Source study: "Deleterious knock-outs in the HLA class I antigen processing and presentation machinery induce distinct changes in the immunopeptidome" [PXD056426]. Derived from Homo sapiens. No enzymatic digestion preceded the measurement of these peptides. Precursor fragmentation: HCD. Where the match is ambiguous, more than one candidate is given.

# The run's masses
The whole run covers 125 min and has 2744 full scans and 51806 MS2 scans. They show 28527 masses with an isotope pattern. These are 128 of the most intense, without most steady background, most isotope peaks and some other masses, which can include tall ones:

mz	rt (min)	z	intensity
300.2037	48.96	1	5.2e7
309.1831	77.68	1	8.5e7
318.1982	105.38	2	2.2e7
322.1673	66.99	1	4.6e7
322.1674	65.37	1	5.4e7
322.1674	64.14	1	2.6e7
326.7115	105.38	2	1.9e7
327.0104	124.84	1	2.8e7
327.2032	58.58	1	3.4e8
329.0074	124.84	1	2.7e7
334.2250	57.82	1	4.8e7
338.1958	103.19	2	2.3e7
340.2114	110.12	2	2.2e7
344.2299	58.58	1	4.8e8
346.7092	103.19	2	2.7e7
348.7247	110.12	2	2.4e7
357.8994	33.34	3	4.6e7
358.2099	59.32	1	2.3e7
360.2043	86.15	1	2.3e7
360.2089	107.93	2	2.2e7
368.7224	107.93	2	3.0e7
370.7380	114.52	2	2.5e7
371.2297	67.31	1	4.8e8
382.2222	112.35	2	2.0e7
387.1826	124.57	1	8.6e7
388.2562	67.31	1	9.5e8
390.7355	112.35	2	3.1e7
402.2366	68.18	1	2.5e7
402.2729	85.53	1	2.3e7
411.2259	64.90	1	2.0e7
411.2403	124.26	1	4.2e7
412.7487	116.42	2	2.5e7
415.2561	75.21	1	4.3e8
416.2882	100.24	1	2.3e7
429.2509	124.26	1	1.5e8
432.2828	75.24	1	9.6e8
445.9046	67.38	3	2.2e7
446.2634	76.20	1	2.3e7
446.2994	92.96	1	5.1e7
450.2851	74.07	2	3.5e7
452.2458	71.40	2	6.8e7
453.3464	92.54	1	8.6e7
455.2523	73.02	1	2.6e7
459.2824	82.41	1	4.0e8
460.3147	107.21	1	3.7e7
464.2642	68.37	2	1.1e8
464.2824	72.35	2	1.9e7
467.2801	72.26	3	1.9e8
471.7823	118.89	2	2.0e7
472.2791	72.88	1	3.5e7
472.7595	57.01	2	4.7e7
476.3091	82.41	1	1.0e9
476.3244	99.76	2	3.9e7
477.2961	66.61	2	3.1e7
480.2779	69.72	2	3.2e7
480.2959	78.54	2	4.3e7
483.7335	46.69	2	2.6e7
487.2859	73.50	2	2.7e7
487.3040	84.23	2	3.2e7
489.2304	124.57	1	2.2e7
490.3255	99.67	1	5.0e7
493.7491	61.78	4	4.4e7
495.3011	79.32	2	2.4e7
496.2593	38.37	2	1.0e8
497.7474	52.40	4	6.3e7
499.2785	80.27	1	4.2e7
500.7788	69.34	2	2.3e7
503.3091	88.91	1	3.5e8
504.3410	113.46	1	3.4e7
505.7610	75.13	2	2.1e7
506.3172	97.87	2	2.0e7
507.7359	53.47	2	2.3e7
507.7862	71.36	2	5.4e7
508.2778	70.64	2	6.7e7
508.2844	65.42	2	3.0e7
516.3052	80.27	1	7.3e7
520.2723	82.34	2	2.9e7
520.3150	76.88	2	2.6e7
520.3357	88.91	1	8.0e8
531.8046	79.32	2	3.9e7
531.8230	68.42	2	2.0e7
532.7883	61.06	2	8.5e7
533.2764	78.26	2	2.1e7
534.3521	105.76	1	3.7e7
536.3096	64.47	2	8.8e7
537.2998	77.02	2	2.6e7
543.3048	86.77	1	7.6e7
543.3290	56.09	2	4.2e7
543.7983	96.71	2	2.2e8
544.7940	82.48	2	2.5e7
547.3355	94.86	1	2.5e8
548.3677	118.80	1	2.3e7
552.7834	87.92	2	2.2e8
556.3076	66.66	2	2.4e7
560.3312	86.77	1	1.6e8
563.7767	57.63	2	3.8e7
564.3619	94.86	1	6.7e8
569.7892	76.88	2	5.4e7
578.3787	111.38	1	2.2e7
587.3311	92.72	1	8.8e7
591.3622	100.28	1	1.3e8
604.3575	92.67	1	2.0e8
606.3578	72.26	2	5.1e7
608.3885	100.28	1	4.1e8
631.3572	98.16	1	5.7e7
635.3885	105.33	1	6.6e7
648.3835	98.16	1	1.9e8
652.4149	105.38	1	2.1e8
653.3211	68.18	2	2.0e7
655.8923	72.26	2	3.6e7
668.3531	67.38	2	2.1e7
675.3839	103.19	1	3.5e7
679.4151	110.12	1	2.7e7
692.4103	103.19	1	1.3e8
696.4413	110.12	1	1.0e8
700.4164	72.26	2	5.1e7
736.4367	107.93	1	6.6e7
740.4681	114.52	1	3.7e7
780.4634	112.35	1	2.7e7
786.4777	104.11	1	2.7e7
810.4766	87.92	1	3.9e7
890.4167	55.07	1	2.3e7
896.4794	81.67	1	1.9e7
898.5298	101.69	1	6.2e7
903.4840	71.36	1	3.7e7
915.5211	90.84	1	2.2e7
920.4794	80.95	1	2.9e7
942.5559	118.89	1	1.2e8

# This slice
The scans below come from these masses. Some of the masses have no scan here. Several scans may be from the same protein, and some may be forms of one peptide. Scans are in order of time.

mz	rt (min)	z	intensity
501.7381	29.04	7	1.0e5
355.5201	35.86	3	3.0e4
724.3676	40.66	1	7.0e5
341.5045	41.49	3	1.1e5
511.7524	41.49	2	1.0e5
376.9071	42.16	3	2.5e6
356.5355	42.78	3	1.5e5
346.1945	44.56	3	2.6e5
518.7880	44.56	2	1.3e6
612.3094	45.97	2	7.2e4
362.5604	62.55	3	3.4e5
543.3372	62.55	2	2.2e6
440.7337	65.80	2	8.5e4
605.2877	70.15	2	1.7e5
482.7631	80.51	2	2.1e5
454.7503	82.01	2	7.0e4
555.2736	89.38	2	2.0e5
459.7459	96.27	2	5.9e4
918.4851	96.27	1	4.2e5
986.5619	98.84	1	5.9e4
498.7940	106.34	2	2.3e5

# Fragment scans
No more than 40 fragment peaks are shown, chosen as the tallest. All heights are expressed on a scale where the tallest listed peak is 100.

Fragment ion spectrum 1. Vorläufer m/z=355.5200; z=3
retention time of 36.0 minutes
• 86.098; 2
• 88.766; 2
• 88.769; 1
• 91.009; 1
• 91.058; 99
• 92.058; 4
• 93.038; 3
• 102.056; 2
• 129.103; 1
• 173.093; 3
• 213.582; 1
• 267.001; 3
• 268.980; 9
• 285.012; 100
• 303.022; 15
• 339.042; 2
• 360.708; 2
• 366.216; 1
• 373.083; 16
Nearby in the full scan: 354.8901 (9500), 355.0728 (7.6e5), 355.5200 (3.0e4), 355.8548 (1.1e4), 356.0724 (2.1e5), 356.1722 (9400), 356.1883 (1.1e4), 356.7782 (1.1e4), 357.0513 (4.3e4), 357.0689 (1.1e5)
Proposed sequence: AESGPEKPHL (weak)
Assigned peaks: 86.098 -> immonium L/I, 102.056 -> immonium E, 173.093 -> a2, 360.708 -> y6²⁺, 366.216 -> y3

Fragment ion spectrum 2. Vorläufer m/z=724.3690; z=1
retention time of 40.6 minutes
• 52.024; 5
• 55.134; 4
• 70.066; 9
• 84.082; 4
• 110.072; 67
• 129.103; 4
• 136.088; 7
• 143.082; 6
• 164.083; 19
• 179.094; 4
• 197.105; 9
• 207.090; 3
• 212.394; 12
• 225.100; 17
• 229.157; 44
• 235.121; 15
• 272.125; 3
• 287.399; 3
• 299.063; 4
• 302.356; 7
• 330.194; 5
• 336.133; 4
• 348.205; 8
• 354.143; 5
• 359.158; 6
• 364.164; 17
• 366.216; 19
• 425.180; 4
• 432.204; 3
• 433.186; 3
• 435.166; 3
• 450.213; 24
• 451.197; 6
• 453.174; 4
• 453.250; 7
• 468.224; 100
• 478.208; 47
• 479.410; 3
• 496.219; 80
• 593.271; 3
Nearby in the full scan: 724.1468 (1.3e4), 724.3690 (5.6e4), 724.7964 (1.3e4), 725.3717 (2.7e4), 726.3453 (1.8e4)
Proposed sequence: [Gln->pyro-Glu]-QAGAGQPL (moderate) or PSSSHLP (very weak)
More than one sequence is compatible with the scan.
Assigned peaks (first sequence): 70.066 -> immonium P, 229.157 -> y2, 468.224 -> a6, 478.208 -> b6-H2O, 496.219 -> b6, 593.271 -> b7

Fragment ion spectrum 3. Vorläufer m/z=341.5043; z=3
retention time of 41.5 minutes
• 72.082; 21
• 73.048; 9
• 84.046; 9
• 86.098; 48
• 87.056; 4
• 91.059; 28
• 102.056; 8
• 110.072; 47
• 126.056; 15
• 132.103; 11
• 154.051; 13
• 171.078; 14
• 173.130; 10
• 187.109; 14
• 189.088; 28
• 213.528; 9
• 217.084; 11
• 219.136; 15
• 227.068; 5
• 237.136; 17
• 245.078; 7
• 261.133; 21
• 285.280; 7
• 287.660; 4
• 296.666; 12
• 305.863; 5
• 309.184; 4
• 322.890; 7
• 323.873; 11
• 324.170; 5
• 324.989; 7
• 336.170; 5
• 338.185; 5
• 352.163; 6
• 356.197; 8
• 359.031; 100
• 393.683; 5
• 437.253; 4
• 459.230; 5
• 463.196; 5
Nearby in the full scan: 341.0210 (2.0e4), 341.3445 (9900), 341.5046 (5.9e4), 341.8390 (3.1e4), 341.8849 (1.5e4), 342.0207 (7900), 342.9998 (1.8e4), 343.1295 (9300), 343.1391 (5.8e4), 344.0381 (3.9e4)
Proposed sequence: SEDVHVHSL (very strong)
Assigned peaks: 72.082 -> immonium V, 84.046 -> immonium E-H2O, 86.098 -> immonium L/I, 102.056 -> immonium E, 110.072 -> immonium H, 132.103 -> y1, 189.088 -> a2, 217.084 -> b2, 219.136 -> y2, 287.660 -> y5-H2O²⁺, 296.666 -> y5²⁺, 324.170 -> internal VHS, 338.185 -> y3-H2O, 352.163 -> internal DVH, 356.197 -> y3, 393.683 -> b7-H2O²⁺, 437.253 -> y4-H2O, 459.230 -> y8-H2O²⁺

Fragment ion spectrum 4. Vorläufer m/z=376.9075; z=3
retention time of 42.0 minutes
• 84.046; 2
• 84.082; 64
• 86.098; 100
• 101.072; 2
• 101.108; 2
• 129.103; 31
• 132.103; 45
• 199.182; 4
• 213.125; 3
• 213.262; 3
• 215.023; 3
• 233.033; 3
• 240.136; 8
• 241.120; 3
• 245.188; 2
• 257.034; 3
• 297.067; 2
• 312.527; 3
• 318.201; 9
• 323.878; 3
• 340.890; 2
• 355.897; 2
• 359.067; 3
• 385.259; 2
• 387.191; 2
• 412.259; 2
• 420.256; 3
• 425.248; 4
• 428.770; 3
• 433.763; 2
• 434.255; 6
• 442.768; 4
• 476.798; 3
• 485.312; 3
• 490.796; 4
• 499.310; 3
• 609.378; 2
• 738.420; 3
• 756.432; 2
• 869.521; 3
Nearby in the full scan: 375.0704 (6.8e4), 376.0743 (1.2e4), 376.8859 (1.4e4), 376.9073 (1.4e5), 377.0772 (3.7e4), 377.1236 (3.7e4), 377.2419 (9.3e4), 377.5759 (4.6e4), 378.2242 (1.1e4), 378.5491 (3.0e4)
Proposed sequence: KEKEALGKLL (weak) or KEEKQKLIL (very weak)
More than one sequence is compatible with the scan.
Assigned peaks (first sequence): 84.046 -> immonium E-H2O, 84.082 -> immonium K-NH3, 86.098 -> immonium L/I, 101.108 -> a1, 132.103 -> y1, 240.136 -> b2-H2O, 241.120 -> b2-NH3, 245.188 -> y2, 387.191 -> internal EKE, 433.763 -> b8-H2O²⁺, 434.255 -> b8-NH3²⁺, 442.768 -> b8²⁺, 490.796 -> b9-NH3²⁺, 499.310 -> b9²⁺, 738.420 -> b7-H2O, 756.432 -> b7

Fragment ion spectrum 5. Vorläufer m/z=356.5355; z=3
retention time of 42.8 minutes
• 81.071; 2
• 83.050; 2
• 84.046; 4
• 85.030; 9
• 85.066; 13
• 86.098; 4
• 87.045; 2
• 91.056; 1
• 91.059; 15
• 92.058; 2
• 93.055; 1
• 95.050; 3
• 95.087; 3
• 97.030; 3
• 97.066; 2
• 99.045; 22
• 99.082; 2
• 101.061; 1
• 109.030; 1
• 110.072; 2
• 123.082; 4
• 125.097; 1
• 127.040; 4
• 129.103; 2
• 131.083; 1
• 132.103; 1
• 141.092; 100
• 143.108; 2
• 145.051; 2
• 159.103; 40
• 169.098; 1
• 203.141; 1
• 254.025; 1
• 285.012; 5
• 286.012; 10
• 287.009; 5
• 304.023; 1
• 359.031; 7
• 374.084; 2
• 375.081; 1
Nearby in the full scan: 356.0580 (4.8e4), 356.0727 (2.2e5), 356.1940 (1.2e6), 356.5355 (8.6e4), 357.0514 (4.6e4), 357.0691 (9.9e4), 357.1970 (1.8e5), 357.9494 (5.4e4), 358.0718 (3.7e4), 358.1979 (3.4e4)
Proposed sequence: QESAAKLHAL (weak)
Assigned peaks: 84.046 -> immonium E-H2O, 86.098 -> immonium L/I, 110.072 -> immonium H, 132.103 -> y1, 203.141 -> y2

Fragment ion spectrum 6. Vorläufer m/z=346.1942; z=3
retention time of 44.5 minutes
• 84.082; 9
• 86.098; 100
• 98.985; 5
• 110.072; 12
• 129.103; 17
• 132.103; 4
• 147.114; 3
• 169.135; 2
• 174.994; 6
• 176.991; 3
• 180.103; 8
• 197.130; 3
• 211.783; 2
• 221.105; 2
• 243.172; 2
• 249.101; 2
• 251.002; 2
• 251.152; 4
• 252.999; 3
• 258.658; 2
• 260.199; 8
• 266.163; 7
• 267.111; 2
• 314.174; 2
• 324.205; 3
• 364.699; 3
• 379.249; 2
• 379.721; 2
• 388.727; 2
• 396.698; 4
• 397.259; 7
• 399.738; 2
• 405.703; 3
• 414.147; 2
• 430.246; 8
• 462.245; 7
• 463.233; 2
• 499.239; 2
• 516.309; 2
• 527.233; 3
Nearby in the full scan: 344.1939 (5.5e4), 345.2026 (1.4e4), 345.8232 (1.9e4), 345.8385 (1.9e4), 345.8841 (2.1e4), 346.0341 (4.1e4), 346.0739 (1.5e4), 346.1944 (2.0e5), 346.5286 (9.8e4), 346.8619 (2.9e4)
Proposed sequence: LM[Oxidation]EHIHKL (very strong)
Assigned peaks: 84.082 -> immonium K-NH3, 86.098 -> immonium L/I, 110.072 -> immonium H, 132.103 -> y1, 197.130 -> b2-CH4SO, 243.172 -> y2-NH3, 249.101 -> internal EH-H2O, 251.152 -> internal HI, 260.199 -> y2, 266.163 -> internal HK, 267.111 -> internal EH, 324.205 -> y5²⁺, 379.249 -> y3-H2O, 379.721 -> y6-H2O²⁺, 388.727 -> y6²⁺, 397.259 -> y3, 414.147 -> internal M[Oxidation]EH, 430.246 -> y7-CH4SO²⁺, 462.245 -> y7²⁺, 463.233 -> b4-CH4SO, 499.239 -> a4, 516.309 -> internal HIHK, 527.233 -> b4

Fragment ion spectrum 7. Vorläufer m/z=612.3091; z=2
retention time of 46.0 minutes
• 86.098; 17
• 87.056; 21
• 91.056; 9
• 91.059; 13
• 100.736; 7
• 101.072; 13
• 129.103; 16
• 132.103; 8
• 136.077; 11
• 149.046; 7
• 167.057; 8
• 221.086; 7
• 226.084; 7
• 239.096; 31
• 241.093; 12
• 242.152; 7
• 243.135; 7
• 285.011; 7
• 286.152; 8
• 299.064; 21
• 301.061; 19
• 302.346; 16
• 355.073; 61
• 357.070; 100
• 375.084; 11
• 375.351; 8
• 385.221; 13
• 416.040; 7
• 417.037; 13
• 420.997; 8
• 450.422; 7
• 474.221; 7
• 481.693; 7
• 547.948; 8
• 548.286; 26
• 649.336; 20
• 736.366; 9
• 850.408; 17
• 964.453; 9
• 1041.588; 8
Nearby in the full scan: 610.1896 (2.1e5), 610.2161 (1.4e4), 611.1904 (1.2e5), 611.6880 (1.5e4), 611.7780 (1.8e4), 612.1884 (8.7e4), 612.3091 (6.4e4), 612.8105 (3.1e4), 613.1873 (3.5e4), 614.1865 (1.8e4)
Proposed sequence: REVYTSNNQL (very strong)
Assigned peaks: 86.098 -> immonium L/I, 87.056 -> immonium N, 101.072 -> immonium Q, 132.103 -> y1, 136.077 -> immonium Y, 242.152 -> y2-H2O, 243.135 -> y2-NH3, 286.152 -> b2, 385.221 -> b3, 474.221 -> b8-NH3²⁺, 548.286 -> b4, 649.336 -> b5, 736.366 -> b6, 850.408 -> b7, 964.453 -> b8

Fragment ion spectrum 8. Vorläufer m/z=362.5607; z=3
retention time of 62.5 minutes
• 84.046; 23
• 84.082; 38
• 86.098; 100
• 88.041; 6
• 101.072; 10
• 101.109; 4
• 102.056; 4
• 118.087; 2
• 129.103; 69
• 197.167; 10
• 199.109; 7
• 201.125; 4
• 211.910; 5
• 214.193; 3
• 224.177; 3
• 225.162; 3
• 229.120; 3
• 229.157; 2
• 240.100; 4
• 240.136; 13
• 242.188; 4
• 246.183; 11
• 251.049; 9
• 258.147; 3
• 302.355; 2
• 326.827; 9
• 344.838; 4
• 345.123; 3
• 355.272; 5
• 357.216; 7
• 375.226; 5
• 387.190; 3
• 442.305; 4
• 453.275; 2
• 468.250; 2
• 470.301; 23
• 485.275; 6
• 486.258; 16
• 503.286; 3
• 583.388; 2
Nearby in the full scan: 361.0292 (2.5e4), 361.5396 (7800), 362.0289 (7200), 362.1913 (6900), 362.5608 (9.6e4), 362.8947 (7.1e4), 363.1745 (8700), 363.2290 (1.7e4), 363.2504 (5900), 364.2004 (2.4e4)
Proposed sequence: KIIDIQEKV (very strong)
Assigned peaks: 84.046 -> immonium E-H2O, 84.082 -> immonium K-NH3, 86.098 -> immonium L/I, 88.041 -> immonium D, 101.072 -> immonium Q, 101.109 -> a1, 102.056 -> immonium E, 118.087 -> y1, 201.125 -> internal ID-CO, 214.193 -> a2, 224.177 -> b2-H2O, 225.162 -> b2-NH3, 229.120 -> internal ID, 229.157 -> y2-NH3, 240.136 -> internal EK-H2O, 242.188 -> b2, 246.183 -> y2, 258.147 -> internal EK, 355.272 -> b3, 357.216 -> y3-H2O, 375.226 -> y3, 442.305 -> a4, 453.275 -> b4-NH3, 470.301 -> b4, 485.275 -> y4-H2O, 486.258 -> y4-NH3, 503.286 -> y4, 583.388 -> b5

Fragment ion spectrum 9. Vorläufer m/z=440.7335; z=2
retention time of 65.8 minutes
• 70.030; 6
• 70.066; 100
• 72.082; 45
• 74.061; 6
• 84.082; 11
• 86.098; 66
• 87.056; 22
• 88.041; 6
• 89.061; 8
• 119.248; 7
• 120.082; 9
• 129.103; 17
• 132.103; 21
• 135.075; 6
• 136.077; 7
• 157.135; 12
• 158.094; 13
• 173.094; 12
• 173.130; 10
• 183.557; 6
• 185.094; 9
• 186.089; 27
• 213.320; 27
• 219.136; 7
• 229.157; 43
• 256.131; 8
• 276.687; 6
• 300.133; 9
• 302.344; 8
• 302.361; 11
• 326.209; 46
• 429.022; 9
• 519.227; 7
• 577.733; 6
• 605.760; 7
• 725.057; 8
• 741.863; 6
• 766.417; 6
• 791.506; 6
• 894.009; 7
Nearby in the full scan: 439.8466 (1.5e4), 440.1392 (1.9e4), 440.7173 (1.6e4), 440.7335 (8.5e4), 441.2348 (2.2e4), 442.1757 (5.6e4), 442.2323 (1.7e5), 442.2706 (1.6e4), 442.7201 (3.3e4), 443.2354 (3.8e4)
Proposed sequence: NANPASPPL (very strong)
Assigned peaks: 70.066 -> immonium P, 86.098 -> immonium L/I, 87.056 -> a1, 132.103 -> y1, 158.094 -> a2, 185.094 -> internal SP, 186.089 -> b2, 229.157 -> y2, 256.131 -> internal PAS, 300.133 -> b3, 326.209 -> y3, 766.417 -> y8

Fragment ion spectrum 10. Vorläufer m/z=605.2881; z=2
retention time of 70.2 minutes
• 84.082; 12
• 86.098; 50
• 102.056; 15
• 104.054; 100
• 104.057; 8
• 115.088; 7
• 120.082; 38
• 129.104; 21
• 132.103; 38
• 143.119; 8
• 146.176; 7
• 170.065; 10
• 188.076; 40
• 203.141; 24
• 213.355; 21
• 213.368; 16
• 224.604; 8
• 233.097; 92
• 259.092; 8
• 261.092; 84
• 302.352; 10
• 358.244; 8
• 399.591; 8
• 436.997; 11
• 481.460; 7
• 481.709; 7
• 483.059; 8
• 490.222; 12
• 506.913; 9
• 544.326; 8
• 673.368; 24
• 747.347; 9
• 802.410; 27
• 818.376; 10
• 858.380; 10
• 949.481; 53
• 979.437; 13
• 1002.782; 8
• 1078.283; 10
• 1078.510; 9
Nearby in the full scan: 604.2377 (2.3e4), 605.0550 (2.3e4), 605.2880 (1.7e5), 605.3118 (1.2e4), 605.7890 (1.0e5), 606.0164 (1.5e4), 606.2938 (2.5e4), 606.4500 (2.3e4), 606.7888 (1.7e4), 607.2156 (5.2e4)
Proposed sequence: MEFEERNAAL (very strong)
Assigned peaks: 86.098 -> immonium L/I, 102.056 -> immonium E, 104.054 -> immonium M, 120.082 -> immonium F, 132.103 -> y1, 203.141 -> y2, 233.097 -> a2, 259.092 -> internal EE, 261.092 -> b2, 544.326 -> y5, 673.368 -> y6, 802.410 -> y7, 949.481 -> y8

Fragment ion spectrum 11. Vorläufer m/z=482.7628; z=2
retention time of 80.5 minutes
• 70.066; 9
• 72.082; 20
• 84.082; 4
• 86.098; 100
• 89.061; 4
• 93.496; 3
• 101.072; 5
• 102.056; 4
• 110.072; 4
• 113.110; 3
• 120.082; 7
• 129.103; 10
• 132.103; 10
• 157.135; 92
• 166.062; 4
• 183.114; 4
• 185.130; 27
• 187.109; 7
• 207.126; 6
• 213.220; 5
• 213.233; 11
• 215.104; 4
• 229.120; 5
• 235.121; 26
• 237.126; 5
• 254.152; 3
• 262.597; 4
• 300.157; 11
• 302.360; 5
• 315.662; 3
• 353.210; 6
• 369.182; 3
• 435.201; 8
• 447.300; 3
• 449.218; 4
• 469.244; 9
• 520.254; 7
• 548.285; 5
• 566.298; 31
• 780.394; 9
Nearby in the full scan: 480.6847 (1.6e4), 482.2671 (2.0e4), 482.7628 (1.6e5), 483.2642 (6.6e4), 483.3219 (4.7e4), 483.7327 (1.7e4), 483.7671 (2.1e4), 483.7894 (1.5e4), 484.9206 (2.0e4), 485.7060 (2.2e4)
Proposed sequence: ALDVPHAEL (very strong)
Assigned peaks: 70.066 -> immonium P, 72.082 -> immonium V, 86.098 -> immonium L/I, 102.056 -> immonium E, 110.072 -> immonium H, 132.103 -> y1, 157.135 -> a2, 185.130 -> b2, 187.109 -> internal DV-CO, 207.126 -> internal PH-CO, 215.104 -> internal DV, 229.120 -> internal LD, 235.121 -> internal PH, 300.157 -> b3, 435.201 -> internal PHAE, 449.218 -> internal DVPH, 469.244 -> y4, 548.285 -> y5-H2O, 566.298 -> y5, 780.394 -> y7

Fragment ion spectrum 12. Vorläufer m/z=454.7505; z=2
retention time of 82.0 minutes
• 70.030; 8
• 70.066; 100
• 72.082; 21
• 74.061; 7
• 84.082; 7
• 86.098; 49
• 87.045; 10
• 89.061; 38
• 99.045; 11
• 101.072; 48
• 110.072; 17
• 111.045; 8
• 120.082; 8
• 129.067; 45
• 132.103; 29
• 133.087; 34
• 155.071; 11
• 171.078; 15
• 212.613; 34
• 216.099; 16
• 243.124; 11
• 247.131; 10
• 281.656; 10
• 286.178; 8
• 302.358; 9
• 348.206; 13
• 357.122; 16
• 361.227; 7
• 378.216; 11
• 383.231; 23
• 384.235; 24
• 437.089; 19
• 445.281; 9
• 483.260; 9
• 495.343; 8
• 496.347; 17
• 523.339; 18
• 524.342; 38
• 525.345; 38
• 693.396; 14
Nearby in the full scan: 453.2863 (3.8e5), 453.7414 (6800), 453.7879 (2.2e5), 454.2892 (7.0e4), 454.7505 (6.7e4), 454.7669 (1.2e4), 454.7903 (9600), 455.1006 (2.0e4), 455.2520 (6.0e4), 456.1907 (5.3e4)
Proposed sequence: GASPLHVDL (very strong)
Assigned peaks: 70.066 -> immonium P, 72.082 -> immonium V, 86.098 -> immonium L/I, 101.072 -> a2, 110.072 -> immonium H, 129.067 -> b2, 132.103 -> y1, 216.099 -> b3, 247.131 -> y2, 348.206 -> internal PLH, 483.260 -> y4, 693.396 -> y6

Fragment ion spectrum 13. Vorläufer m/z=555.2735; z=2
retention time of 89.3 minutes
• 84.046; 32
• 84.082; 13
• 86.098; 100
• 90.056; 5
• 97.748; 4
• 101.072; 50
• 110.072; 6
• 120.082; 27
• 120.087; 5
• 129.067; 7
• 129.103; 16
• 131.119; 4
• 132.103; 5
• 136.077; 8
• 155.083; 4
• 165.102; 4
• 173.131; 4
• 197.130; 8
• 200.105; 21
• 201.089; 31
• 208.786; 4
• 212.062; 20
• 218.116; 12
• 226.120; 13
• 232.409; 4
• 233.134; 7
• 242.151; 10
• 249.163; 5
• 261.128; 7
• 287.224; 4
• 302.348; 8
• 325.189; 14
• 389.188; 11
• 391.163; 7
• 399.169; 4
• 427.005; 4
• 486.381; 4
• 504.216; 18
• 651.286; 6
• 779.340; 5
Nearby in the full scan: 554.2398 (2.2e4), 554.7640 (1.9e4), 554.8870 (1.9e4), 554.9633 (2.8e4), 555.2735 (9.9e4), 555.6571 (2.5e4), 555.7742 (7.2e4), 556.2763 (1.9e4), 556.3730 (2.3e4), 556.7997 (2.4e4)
Proposed sequence: M[Oxidation]LQDFQIQA (very strong)
Assigned peaks: 84.046 -> immonium Q-NH3, 86.098 -> immonium L/I, 90.056 -> y1, 101.072 -> immonium Q, 120.082 -> immonium F, 197.130 -> b2-CH4SO, 200.105 -> y2-H2O, 201.089 -> y2-NH3, 218.116 -> y2, 233.134 -> a2, 242.151 -> internal LQ, 261.128 -> b2, 325.189 -> b3-CH4SO, 389.188 -> b3, 391.163 -> internal QDF, 504.216 -> b4, 651.286 -> b5, 779.340 -> b6

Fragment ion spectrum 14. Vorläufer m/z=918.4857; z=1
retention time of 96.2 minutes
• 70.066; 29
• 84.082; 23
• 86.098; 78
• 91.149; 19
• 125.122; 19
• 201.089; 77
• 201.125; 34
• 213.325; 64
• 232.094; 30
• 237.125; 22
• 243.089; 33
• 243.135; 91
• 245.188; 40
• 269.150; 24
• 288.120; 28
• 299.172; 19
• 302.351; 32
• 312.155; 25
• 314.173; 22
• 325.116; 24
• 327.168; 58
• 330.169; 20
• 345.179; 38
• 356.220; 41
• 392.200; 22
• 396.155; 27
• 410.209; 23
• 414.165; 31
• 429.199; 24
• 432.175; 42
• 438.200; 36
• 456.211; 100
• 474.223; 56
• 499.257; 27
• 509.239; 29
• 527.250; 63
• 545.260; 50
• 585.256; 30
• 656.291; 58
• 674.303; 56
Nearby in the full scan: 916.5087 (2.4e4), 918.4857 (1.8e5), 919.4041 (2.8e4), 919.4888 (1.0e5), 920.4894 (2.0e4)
Proposed sequence: AESGSLEIL (very strong)
Assigned peaks: 86.098 -> immonium L/I, 201.089 -> b2, 232.094 -> internal SGS, 245.188 -> y2, 288.120 -> b3, 312.155 -> internal SLE-H2O, 330.169 -> internal SLE, 345.179 -> internal SGSL, 356.220 -> y3-H2O, 414.165 -> b5-H2O, 432.175 -> b5, 527.250 -> b6-H2O, 545.260 -> b6, 656.291 -> b7-H2O, 674.303 -> b7

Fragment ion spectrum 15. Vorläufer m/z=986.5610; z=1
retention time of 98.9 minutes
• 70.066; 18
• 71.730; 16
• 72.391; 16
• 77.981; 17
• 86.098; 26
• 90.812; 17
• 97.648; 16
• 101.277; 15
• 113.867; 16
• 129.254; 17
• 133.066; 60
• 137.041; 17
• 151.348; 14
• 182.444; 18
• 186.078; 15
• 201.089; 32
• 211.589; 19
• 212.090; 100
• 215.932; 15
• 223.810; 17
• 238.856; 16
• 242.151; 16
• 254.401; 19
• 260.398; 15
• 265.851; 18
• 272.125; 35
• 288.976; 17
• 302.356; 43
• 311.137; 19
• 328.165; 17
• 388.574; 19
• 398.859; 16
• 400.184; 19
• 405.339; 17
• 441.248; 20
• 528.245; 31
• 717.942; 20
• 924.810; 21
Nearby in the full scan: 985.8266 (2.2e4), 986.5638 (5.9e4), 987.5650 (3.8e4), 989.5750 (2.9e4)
Proposed sequence: AEAQQLITI (strong)
Assigned peaks: 86.098 -> immonium L/I, 201.089 -> b2, 272.125 -> b3, 400.184 -> b4, 528.245 -> b5

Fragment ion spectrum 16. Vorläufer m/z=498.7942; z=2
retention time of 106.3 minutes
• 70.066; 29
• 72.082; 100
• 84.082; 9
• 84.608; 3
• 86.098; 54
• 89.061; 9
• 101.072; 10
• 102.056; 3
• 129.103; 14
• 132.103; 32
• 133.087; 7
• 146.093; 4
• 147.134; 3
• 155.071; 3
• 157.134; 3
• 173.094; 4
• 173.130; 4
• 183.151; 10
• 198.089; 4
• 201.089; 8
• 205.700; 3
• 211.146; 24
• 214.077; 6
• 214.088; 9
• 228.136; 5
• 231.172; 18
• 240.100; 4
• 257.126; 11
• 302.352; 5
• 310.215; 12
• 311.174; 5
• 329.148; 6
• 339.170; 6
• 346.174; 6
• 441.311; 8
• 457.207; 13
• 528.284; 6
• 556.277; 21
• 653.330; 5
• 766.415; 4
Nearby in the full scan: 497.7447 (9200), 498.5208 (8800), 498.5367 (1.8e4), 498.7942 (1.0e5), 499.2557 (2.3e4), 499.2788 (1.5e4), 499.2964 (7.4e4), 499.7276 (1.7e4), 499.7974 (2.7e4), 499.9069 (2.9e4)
Proposed sequence: AEQQVPLVL (very strong)
Assigned peaks: 70.066 -> immonium P, 72.082 -> immonium V, 86.098 -> immonium L/I, 101.072 -> immonium Q, 102.056 -> immonium E, 132.103 -> y1, 173.094 -> a2, 183.151 -> internal PL-CO, 201.089 -> b2, 211.146 -> internal PL, 228.136 -> internal QV, 231.172 -> y2, 257.126 -> internal QQ, 310.215 -> internal VPL, 329.148 -> b3, 441.311 -> y4, 457.207 -> b4, 528.284 -> a5, 556.277 -> b5, 653.330 -> b6, 766.415 -> b7

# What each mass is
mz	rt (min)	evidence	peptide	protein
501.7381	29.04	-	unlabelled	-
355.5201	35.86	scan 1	AESGPEKPHL (uncertain)	PIH1D1, if the peptide is right
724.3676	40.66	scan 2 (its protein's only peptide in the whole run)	[Gln->pyro-Glu]-QAGAGQPL (uncertain)	CEMP1, if the peptide is right (rests on one peptide)
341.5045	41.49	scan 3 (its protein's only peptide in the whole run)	SEDVHVHSL	ACOT8 (rests on one peptide)
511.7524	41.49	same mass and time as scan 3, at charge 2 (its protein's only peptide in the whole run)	SEDVHVHSL	ACOT8 (rests on one peptide)
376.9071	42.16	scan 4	KEKEALGKLL (only a guess)	-
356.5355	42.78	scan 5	QESAAKLHAL (uncertain)	HAUS7, if the peptide is right
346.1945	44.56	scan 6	LM[Oxidation]EHIHKL	RPL19
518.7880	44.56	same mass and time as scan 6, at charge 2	LM[Oxidation]EHIHKL	RPL19
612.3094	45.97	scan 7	REVYTSNNQL	ACACA (or a close relative)
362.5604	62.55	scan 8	KIIDIQEKV	TPR
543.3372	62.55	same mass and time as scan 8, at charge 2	KIIDIQEKV	TPR
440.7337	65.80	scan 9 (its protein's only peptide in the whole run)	NANPASPPL	AIMP2 (rests on one peptide)
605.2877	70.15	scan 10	MEFEERNAAL	HMG20A
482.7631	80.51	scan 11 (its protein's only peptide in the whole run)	ALDVPHAEL	PASK (rests on one peptide)
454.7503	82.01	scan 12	GASPLHVDL	ATP6AP1
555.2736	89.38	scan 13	M[Oxidation]LQDFQIQA	ATP6AP1
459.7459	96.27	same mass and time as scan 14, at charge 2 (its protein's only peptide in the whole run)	AESGSLEIL	FEM1A (rests on one peptide)
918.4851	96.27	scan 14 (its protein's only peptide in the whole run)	AESGSLEIL	FEM1A (rests on one peptide)
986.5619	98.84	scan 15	AEAQQLITI	COPA
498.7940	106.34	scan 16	AEQQVPLVL	ATP6AP1

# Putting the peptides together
- Scans 12, 13 and 16: 3 peptides of V-type proton ATPase subunit S1 (ATP6AP1, Q15904). These scans cover residues 41-49, 153-161 and 396-404 of its 470 residues.